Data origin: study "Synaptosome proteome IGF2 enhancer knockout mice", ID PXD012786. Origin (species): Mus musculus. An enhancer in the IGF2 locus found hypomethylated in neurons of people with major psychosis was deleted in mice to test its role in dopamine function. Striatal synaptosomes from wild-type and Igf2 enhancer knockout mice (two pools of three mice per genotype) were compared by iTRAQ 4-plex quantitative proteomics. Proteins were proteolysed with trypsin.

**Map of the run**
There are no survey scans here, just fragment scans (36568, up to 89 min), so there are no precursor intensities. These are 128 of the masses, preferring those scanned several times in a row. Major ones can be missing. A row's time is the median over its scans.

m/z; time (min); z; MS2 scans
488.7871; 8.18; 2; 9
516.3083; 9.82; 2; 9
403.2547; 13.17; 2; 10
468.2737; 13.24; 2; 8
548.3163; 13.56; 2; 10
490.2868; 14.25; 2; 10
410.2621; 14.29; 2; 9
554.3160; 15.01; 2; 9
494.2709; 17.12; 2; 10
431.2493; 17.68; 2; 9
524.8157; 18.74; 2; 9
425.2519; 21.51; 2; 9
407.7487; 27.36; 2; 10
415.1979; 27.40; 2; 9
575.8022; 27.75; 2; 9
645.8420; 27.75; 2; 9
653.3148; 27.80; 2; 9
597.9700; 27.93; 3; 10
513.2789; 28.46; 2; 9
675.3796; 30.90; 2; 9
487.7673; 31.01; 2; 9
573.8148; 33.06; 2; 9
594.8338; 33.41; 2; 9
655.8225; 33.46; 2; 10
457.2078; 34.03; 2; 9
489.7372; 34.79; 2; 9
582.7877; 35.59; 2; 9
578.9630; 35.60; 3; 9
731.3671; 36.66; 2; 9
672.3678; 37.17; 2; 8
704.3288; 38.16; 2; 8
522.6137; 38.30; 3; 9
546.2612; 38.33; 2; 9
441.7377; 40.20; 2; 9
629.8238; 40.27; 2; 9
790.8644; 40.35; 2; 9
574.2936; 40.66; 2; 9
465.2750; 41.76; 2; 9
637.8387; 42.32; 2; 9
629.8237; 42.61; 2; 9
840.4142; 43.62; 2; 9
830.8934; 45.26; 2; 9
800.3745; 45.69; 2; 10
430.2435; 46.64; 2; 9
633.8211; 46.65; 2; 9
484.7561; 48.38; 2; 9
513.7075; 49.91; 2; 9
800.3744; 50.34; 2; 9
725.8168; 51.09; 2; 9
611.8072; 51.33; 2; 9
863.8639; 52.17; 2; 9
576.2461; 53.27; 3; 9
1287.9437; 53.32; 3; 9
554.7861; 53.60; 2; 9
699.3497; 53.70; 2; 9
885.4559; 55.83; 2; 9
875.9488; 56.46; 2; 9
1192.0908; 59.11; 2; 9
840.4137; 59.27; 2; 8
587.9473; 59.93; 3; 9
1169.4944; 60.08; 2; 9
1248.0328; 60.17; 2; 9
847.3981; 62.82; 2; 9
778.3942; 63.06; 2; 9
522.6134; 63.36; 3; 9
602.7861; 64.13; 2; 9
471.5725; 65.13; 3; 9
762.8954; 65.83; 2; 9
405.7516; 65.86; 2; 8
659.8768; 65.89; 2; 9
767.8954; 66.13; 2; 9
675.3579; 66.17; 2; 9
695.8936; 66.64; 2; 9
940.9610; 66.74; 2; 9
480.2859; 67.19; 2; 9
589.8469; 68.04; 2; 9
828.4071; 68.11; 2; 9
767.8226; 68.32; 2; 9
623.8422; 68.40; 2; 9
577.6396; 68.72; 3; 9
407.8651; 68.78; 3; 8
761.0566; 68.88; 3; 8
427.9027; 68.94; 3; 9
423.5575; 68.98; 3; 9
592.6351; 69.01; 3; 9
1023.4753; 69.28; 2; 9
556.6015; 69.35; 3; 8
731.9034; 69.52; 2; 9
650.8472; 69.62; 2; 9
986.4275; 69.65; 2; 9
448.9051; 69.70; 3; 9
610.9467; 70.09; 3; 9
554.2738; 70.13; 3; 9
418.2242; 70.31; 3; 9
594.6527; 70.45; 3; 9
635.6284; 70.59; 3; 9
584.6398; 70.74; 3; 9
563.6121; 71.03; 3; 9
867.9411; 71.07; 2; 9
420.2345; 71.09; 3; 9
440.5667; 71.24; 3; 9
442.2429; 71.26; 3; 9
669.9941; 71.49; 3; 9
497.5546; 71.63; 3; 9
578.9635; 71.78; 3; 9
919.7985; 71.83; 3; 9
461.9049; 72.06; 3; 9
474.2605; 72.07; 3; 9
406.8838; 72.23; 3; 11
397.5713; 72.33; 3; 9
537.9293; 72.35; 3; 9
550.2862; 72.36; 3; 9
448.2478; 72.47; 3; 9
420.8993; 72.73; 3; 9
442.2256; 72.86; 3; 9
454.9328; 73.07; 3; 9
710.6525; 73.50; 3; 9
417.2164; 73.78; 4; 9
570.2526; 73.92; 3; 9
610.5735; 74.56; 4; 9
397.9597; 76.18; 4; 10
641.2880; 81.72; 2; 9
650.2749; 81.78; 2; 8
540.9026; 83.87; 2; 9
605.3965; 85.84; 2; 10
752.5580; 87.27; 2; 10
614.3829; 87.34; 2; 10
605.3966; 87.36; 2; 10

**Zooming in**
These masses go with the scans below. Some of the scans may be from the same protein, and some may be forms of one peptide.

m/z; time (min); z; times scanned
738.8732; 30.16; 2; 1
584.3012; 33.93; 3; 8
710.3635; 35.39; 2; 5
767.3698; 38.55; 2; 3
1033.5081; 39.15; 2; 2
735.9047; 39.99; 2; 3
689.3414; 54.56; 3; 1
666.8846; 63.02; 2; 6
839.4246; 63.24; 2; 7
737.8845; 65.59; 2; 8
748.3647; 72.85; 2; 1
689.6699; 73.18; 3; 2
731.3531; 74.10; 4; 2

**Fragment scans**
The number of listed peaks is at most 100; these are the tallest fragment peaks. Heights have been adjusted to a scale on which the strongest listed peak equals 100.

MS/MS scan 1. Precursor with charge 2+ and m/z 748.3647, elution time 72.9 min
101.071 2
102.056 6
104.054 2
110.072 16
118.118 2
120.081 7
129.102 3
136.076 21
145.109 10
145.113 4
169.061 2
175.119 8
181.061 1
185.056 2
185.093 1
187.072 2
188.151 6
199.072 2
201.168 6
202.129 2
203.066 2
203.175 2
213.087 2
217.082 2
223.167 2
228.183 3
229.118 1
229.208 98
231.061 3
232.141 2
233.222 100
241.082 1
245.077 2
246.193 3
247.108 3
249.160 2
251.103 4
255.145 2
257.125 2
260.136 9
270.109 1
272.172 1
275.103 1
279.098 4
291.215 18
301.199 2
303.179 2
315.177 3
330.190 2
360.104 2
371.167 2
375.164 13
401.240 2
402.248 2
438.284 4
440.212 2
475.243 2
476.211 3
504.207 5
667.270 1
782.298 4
Proposed peptides: {"[iTRAQ4plex]-DDEYDYLFK[iTRAQ4plex]": "90%"}
Matched peaks: 102.056: E immonium | 120.081: F immonium | 136.076: Y immonium | 145.109: intact tag | 232.141: a1 | 260.136: b1 | 291.215: y1 | 375.164: b2 | 438.284: y2 | 476.211: a3 | 504.207: b3 | 667.270: b4 | 782.298: b5

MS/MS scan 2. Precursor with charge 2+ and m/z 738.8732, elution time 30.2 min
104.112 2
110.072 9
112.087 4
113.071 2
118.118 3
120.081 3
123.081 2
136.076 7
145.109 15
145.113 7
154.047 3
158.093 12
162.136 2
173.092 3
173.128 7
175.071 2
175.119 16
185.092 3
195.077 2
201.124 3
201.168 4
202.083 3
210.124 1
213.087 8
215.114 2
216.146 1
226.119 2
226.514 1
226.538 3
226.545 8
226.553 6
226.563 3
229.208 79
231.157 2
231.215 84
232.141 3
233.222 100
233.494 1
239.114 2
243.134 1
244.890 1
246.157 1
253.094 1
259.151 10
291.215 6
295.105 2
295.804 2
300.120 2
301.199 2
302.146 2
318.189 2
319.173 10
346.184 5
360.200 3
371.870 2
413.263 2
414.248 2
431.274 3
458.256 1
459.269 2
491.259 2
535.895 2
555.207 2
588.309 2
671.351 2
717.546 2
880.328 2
Proposed peptides: {"[iTRAQ4plex]-NSLETVGTPDSGR": "90%"}
Matched peaks: 112.087: R-NH3 immonium | 145.109: intact tag | 158.093: y1-NH3 | 175.119: y1 | 215.114: y2-NH3 | 231.157: a1 | 232.141: y2 | 259.151: b1 | 302.146: y3-NH3 | 318.189: a2 | 319.173: y3 | 346.184: b2 | 431.274: a3 | 459.269: b3 | 588.309: b4 | 671.351: b5-H2O

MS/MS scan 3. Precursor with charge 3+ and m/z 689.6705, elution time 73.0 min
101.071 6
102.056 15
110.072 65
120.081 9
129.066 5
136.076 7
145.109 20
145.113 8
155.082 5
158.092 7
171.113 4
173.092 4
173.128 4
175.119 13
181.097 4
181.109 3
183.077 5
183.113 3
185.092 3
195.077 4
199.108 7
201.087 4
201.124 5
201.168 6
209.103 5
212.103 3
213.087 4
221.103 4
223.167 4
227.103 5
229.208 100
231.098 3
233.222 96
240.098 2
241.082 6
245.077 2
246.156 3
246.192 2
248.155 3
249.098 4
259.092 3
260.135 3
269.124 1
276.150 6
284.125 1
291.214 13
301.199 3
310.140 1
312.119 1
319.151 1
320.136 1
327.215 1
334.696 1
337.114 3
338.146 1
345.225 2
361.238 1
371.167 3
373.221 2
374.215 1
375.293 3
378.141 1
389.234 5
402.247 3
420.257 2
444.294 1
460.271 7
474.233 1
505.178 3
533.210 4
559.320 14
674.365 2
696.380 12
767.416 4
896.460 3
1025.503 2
Proposed peptides: {"[iTRAQ4plex]-MLAVDPEAPTEEEHAQR": "90%"}
Matched peaks: 101.071: Q immonium | 102.056: E immonium | 110.072: H immonium | 145.109: intact tag | 158.092: y1-NH3 | 175.119: y1 | 248.155: a1 | 276.150: b1 | 361.238: a2 | 374.215: y3 | 389.234: b2 | 460.271: b3 | 674.365: b5
Further peaks fit a co-eluting peptide: [iTRAQ4plex]-VTVDHAEEATVGQAEEATVGQAEK[iTRAQ4plex] (4+), giving 291.214: y1 | 345.225: b2 | 420.257: y2 | 444.294: b3 | 559.320: b4 | 696.380: b5 | 767.416: b6 | 896.460: b7 | 1025.503: b8

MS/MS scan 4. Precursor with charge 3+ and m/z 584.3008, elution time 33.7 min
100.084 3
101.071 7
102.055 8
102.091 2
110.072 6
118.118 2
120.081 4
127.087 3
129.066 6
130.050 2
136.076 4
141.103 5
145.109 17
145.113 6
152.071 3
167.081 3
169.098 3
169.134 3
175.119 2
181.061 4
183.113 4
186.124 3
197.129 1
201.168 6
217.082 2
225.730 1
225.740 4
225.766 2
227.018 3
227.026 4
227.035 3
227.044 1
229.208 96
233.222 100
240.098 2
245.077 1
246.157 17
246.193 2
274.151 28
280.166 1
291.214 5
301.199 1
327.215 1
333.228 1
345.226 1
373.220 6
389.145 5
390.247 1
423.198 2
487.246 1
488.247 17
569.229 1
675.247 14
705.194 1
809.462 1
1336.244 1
Proposed peptides: none found

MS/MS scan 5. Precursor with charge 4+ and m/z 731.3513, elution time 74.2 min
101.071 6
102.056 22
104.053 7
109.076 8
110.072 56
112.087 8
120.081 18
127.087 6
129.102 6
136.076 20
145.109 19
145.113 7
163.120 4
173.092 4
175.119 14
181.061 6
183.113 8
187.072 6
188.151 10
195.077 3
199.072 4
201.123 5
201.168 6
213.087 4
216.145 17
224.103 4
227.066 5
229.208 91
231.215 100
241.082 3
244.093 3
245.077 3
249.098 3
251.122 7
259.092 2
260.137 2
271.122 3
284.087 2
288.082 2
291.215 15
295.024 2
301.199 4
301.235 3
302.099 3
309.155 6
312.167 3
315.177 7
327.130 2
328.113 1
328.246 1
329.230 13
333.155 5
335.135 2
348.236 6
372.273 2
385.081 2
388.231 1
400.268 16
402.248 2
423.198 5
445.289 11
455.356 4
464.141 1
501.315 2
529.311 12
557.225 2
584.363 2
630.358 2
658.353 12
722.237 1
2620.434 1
Proposed peptides: {"[iTRAQ4plex]-ALAEEVEVQDGPNDDGEMFMRPGK[iTRAQ4plex]": "90%"}
Matched peaks: 101.071: Q immonium | 102.056: E immonium | 104.053: M immonium | 112.087: R-NH3 immonium | 120.081: F immonium | 145.109: intact tag | 188.151: a1 | 216.145: b1 | 284.087: int. DGE-H2O | 288.082: int. DDG | 291.215: y1 | 301.199: y4++ | 301.235: a2 | 302.099: int. DGE | 327.130: int. PND | 329.230: b2 | 348.236: y2 | 372.273: a3 | 400.268: b3 | 445.289: y3 | 501.315: a4 | 529.311: b4 | 584.363: y4-NH3 | 630.358: a5 | 658.353: b5

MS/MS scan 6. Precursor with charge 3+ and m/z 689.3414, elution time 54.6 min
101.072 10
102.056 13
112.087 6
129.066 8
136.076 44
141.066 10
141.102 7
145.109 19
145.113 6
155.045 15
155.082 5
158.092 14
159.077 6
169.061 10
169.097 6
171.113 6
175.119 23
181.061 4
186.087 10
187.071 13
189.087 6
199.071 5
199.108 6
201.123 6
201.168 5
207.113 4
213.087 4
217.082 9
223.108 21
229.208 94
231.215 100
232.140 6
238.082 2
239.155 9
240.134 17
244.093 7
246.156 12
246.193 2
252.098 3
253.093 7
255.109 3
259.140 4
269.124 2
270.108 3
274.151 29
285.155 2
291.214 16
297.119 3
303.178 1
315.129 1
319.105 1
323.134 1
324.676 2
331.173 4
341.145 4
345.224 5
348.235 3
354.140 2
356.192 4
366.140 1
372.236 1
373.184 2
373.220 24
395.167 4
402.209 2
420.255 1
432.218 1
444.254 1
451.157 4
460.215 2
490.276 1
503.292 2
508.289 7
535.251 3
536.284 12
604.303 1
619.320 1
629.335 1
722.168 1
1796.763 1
Proposed peptides: {"[iTRAQ4plex]-EVYM[Oxidation]GNVIQGGEGQAPTR": "90%"}
Matched peaks: 101.072: Q immonium | 102.056: E immonium | 112.087: R-NH3 immonium | 136.076: Y immonium | 145.109: intact tag | 158.092: y1-NH3 | 175.119: y1 | 244.093: int. GGE | 246.156: a1 | 259.140: y2-NH3 | 274.151: b1 | 297.119: int. EGQ-H2O | 315.129: int. EGQ | 319.105: int. M[Oxidation]GN | 345.224: a2 | 356.192: y3-NH3 | 373.220: b2 | 444.254: y4 | 508.289: a3 | 536.284: b3 | 619.320: b4-CH4SO | 629.335: y6

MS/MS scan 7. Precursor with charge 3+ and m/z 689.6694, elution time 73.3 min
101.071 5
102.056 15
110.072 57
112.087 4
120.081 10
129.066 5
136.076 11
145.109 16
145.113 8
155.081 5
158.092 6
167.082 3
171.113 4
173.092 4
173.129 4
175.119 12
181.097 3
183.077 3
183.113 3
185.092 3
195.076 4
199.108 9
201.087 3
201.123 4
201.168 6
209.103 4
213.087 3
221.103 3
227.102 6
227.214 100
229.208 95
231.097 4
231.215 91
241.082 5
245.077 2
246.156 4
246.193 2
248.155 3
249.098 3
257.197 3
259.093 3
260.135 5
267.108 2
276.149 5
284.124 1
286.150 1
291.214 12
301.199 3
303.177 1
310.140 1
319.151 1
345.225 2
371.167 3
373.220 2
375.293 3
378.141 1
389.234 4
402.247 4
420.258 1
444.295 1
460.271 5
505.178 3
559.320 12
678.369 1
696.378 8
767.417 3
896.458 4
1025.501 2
The same precursor as scan 3 and at about the same time. Shared peaks include scan 3's b1, b2, b3 and y1.
Proposed peptides: {"[iTRAQ4plex]-MLAVDPEAPTEEEHAQR": "90%"}
Matched peaks: 101.071: Q immonium | 102.056: E immonium | 110.072: H immonium | 112.087: R-NH3 immonium | 145.109: intact tag | 158.092: y1-NH3 | 175.119: y1 | 248.155: a1 | 276.149: b1 | 286.150: y2-NH3 | 303.177: y2 | 389.234: b2 | 460.271: b3
Further peaks fit a co-eluting peptide: [iTRAQ4plex]-VTVDHAEEATVGQAEEATVGQAEK[iTRAQ4plex] (4+), giving 291.214: y1 | 345.225: b2 | 420.258: y2 | 444.295: b3 | 559.320: b4 | 696.378: b5 | 767.417: b6 | 896.458: b7 | 1025.501: b8

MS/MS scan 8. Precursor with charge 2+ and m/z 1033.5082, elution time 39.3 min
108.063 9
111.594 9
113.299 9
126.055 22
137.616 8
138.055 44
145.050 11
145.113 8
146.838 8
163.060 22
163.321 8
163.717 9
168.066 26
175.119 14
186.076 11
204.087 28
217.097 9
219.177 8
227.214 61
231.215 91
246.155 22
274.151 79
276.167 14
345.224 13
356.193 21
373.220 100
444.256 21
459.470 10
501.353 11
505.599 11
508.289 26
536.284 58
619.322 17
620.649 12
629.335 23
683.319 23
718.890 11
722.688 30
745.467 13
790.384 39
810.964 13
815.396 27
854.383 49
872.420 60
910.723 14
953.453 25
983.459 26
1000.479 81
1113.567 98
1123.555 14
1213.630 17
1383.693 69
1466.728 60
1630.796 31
The same neutral mass as scan 6, in a different charge state, but 15 min earlier. Recurring here: that scan's b1, b2, b3, y1, y4 and y6.
Proposed peptides: {"[iTRAQ4plex]-EVYM[Oxidation]GNVIQGGEGQAPTR": "99%"}
Matched peaks: 175.119: y1 | 246.155: a1 | 274.151: b1 | 276.167: y2 | 345.224: a2 | 356.193: y3-NH3 | 373.220: b2 | 444.256: y4 | 508.289: a3 | 536.284: b3 | 619.322: b4-CH4SO | 629.335: y6 | 683.319: b4 | 790.384: b6-CH4SO | 815.396: y8 | 854.383: b6 | 872.420: y9 | 953.453: b7 | 983.459: y10-NH3 | 1000.479: y10 | 1113.567: y11 | 1383.693: y14 | 1466.728: y15-CH4SO

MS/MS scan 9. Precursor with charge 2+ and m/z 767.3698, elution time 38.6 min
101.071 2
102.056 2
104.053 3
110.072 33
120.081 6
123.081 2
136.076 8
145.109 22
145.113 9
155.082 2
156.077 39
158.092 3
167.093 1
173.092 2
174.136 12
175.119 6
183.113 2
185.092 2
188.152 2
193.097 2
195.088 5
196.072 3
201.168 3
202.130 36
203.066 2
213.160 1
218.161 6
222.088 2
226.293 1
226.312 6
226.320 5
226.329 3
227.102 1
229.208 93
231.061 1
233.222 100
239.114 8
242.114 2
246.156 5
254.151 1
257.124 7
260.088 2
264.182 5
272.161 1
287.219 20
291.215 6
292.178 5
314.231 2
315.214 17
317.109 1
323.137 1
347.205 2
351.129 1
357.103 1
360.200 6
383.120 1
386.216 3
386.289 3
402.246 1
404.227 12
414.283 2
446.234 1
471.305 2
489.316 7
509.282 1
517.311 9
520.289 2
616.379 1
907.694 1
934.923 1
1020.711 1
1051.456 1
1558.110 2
Proposed peptides: {"[iTRAQ4plex]-TTGIVMDSGDGVTH": "99%"}
Matched peaks: 104.053: M immonium | 110.072: H immonium | 145.109: intact tag | 156.077: y1 | 218.161: a1 | 239.114: y2-H2O | 246.156: b1 | 254.151: int. TGI-H2O | 257.124: y2 | 260.088: int. DSG | 272.161: int. TGI | 317.109: int. SGDG | 347.205: b2 | 386.216: b3-H2O | 404.227: b3 | 489.316: a4 | 517.311: b4 | 616.379: b5

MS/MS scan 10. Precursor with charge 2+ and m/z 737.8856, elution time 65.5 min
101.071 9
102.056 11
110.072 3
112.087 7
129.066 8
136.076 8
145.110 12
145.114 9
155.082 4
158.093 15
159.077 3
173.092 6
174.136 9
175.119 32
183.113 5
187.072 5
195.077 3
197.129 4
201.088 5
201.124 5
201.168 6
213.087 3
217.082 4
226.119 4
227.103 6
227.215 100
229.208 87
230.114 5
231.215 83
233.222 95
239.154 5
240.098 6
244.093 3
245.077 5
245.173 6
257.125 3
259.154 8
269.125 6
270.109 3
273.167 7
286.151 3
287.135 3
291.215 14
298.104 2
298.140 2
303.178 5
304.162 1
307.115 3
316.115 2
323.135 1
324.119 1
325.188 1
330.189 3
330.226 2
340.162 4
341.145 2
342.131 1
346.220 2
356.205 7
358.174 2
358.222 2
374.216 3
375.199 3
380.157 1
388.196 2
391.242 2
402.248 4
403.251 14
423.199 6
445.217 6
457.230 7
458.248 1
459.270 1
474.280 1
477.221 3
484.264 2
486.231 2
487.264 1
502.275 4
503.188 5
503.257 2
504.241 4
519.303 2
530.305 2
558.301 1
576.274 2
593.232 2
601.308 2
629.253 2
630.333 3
Proposed peptides: {"[iTRAQ4plex]-GATQQILDEAER": "90%"}
Matched peaks: 101.071: Q immonium | 102.056: E immonium | 112.087: R-NH3 immonium | 145.110: intact tag | 158.093: y1-NH3 | 174.136: a1 | 175.119: y1 | 245.173: a2 | 273.167: b2 | 286.151: y2-H2O | 287.135: y2-NH3 | 304.162: y2 | 346.220: a3 | 356.205: b3-H2O | 358.174: y3-NH3 | 374.216: b3 | 375.199: y3 | 474.280: a4 | 484.264: b4-H2O | 486.231: y4-H2O | 502.275: b4 | 504.241: y4 | 630.333: b5

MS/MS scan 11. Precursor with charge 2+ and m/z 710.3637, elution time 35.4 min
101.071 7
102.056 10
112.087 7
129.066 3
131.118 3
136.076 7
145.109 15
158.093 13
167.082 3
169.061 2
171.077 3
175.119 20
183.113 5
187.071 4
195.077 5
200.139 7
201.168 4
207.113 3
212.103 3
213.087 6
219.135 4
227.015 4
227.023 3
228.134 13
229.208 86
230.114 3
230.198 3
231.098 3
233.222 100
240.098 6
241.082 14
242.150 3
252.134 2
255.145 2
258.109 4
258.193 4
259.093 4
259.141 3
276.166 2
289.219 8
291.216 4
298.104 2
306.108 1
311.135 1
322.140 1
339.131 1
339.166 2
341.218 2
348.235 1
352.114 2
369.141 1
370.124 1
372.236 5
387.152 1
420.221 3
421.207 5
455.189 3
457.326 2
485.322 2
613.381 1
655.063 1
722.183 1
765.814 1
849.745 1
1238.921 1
Proposed peptides: {"[iTRAQ4plex]-LNLQEEEGSTR": "90%"}
Matched peaks: 101.071: Q immonium | 102.056: E immonium | 112.087: R-NH3 immonium | 145.109: intact tag | 158.093: y1-NH3 | 175.119: y1 | 230.198: a1 | 258.193: b1 | 259.141: y2-NH3 | 276.166: y2 | 372.236: b2 | 420.221: y4 | 457.326: a3 | 485.322: b3 | 613.381: b4

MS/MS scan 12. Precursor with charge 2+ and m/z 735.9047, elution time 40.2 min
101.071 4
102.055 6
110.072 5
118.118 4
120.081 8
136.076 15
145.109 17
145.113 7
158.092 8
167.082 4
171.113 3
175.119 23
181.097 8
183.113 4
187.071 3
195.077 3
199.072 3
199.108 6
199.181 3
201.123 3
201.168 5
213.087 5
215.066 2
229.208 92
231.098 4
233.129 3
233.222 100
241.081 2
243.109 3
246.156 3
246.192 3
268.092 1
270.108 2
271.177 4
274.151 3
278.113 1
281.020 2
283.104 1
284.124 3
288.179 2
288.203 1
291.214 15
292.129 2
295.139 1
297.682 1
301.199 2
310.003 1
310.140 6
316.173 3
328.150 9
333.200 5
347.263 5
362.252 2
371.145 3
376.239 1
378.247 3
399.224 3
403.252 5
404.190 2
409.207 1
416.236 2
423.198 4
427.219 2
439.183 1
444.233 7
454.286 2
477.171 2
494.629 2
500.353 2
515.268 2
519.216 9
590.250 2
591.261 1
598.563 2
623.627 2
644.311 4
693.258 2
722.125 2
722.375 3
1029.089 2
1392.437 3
Proposed peptides: {"[iTRAQ4plex]-GNQAEPTEVIIR": "90%"}
Matched peaks: 101.071: Q immonium | 102.055: E immonium | 145.109: intact tag | 158.092: y1-NH3 | 175.119: y1 | 271.177: y2-NH3 | 288.179: a2 | 288.203: y2 | 316.173: b2 | 416.236: a3 | 444.233: b3 | 500.353: y4 | 515.268: b4 | 644.311: b5

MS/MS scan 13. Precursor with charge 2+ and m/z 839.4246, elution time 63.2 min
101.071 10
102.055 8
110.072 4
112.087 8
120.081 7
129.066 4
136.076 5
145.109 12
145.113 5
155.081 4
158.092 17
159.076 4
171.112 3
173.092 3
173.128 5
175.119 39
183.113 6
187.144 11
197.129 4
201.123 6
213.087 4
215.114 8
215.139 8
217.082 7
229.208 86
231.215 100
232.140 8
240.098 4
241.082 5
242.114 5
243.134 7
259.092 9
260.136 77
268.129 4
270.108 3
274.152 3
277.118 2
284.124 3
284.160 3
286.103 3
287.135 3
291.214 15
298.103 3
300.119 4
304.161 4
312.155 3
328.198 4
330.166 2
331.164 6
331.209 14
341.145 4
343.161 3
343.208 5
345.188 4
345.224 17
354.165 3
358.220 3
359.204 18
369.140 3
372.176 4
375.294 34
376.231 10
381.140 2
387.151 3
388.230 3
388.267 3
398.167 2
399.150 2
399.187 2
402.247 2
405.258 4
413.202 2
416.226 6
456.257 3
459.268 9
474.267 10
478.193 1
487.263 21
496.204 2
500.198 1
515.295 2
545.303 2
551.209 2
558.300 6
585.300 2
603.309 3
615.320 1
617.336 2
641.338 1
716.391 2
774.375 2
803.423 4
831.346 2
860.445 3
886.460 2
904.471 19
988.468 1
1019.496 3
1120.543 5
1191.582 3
Proposed peptides: {"[iTRAQ4plex]-DVQATDTSIEELGR": "99%"}
Matched peaks: 101.071: Q immonium | 102.055: E immonium | 112.087: R-NH3 immonium | 145.109: intact tag | 158.092: y1-NH3 | 175.119: y1 | 215.114: y2-NH3 | 232.140: y2 | 260.136: b1 | 312.155: int. SIE-H2O | 328.198: y3-NH3 | 330.166: int. SIE | 331.209: a2 | 345.224: y3 | 354.165: int. IEE-H2O | 359.204: b2 | 372.176: int. IEE | 456.257: y4-H2O | 459.268: a3 | 474.267: y4 | 487.263: b3 | 558.300: b4 | 585.300: y5-H2O | 603.309: y5 | 641.338: b5-H2O | 716.391: y6 | 774.375: b6 | 803.423: y7 | 886.460: y8-H2O | 904.471: y8 | 1019.496: y9 | 1120.543: y10 | 1191.582: y11

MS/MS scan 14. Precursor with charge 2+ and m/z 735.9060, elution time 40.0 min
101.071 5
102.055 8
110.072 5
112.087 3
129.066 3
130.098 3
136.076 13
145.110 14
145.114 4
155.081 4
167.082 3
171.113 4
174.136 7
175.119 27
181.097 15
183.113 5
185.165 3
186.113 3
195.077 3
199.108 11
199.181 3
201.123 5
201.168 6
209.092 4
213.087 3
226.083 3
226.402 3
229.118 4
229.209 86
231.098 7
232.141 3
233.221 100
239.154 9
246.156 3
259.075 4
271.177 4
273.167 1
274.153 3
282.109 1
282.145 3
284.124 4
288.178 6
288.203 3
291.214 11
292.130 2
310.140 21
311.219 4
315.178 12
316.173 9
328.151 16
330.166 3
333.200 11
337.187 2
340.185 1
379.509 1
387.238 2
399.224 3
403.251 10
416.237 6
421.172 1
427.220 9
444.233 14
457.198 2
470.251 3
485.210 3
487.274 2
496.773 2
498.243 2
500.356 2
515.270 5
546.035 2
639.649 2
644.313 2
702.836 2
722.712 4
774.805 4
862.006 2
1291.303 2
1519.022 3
Same precursor as scan 12 and at about the same time. Shared peaks include scan 12's b2, b3, b4, b5, y1, y2 and y4.
Proposed peptides: {"[iTRAQ4plex]-GNQAEPTEVIIR": "90%"}
Matched peaks: 101.071: Q immonium | 102.055: E immonium | 112.087: R-NH3 immonium | 145.110: intact tag | 174.136: a1 | 175.119: y1 | 271.177: y2-NH3 | 288.178: a2 | 288.203: y2 | 316.173: b2 | 416.237: a3 | 444.233: b3 | 487.274: a4 | 498.243: b4-NH3 | 500.356: y4 | 515.270: b4 | 644.313: b5

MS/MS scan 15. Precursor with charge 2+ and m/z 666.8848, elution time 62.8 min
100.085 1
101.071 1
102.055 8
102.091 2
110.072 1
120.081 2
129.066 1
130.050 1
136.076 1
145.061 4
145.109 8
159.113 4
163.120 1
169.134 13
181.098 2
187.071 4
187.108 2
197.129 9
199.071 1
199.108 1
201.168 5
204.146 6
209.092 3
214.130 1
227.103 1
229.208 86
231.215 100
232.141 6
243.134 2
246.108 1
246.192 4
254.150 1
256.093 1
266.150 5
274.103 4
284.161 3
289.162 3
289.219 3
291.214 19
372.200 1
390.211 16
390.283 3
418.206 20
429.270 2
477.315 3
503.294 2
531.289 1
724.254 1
Proposed peptides: {"[iTRAQ4plex]-SGEIEPVSVK[iTRAQ4plex]": "99%"}
Matched peaks: 102.055: E immonium | 145.109: intact tag | 204.146: a1 | 232.141: b1 | 266.150: int. PVS-H2O | 284.161: int. PVS | 289.162: b2 | 291.214: y1 | 390.211: a3 | 390.283: y2 | 418.206: b3 | 477.315: y3 | 503.294: a4 | 531.289: b4

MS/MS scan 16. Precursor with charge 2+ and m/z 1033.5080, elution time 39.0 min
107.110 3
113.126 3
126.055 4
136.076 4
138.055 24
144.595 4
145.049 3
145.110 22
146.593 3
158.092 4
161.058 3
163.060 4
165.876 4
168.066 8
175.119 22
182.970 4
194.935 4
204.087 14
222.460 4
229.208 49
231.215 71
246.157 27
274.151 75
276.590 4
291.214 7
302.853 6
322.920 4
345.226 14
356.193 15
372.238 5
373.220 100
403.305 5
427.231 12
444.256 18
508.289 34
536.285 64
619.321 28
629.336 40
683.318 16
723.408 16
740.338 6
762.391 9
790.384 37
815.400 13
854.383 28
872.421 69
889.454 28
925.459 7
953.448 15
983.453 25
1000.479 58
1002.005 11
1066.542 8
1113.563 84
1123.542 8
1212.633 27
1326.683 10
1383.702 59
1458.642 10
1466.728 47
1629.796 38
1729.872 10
The same precursor as scan 8 and at about the same time. The peaks in common include that scan's y1, y4, y6, y8, y9, y10, y11 and y14.
Proposed peptides: {"[iTRAQ4plex]-EVYM[Oxidation]GNVIQGGEGQAPTR": "99%"}
Matched peaks: 136.076: Y immonium | 145.110: intact tag | 158.092: y1-NH3 | 175.119: y1 | 246.157: a1 | 274.151: b1 | 345.226: a2 | 356.193: y3-NH3 | 373.220: b2 | 427.231: y4-NH3 | 444.256: y4 | 508.289: a3 | 536.285: b3 | 619.321: b4-CH4SO | 629.336: y6 | 683.318: b4 | 740.338: b5 | 790.384: b6-CH4SO | 815.400: y8 | 854.383: b6 | 872.421: y9 | 889.454: b7-CH4SO | 925.459: a7 | 953.448: b7 | 983.453: y10-NH3 | 1000.479: y10 | 1066.542: b8 | 1113.563: y11 | 1212.633: y12 | 1326.683: y13 | 1383.702: y14 | 1466.728: y15-CH4SO | 1629.796: y16-CH4SO

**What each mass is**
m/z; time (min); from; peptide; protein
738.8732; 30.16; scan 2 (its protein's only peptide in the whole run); [iTRAQ4plex]-NSLETVGTPDSGR; Syt7 (rests on one peptide)
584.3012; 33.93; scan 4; unknown; -
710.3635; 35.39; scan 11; [iTRAQ4plex]-LNLQEEEGSTR; Ank3
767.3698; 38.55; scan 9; [iTRAQ4plex]-TTGIVMDSGDGVTH; Actg1 (or a close relative)
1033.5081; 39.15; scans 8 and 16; [iTRAQ4plex]-EVYM[Oxidation]GNVIQGGEGQAPTR; Acat1
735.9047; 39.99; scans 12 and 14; [iTRAQ4plex]-GNQAEPTEVIIR; Ank3
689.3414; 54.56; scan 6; [iTRAQ4plex]-EVYM[Oxidation]GNVIQGGEGQAPTR; Acat1
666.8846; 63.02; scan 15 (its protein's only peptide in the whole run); [iTRAQ4plex]-SGEIEPVSVK[iTRAQ4plex]; Hspe1 (rests on one peptide)
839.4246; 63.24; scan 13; [iTRAQ4plex]-DVQATDTSIEELGR; Stoml2
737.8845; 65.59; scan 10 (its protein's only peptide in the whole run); [iTRAQ4plex]-GATQQILDEAER; Cct2 (rests on one peptide)
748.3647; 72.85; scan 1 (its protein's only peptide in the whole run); [iTRAQ4plex]-DDEYDYLFK[iTRAQ4plex]; Rab11b (or a close relative) (rests on one peptide)
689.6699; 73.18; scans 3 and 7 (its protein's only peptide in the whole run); [iTRAQ4plex]-MLAVDPEAPTEEEHAQR; Itpka (rests on one peptide)
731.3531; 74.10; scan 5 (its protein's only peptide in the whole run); [iTRAQ4plex]-ALAEEVEVQDGPNDDGEMFMRPGK[iTRAQ4plex]; Cyc1 (rests on one peptide)

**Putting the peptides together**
- Scans 11, 12 and 14: 2 peptides of 480-kDa ankyrinG (Ank3, W6PPR4). These scans cover residues 2327-2338 and 4297-4307 of its 4332 residues.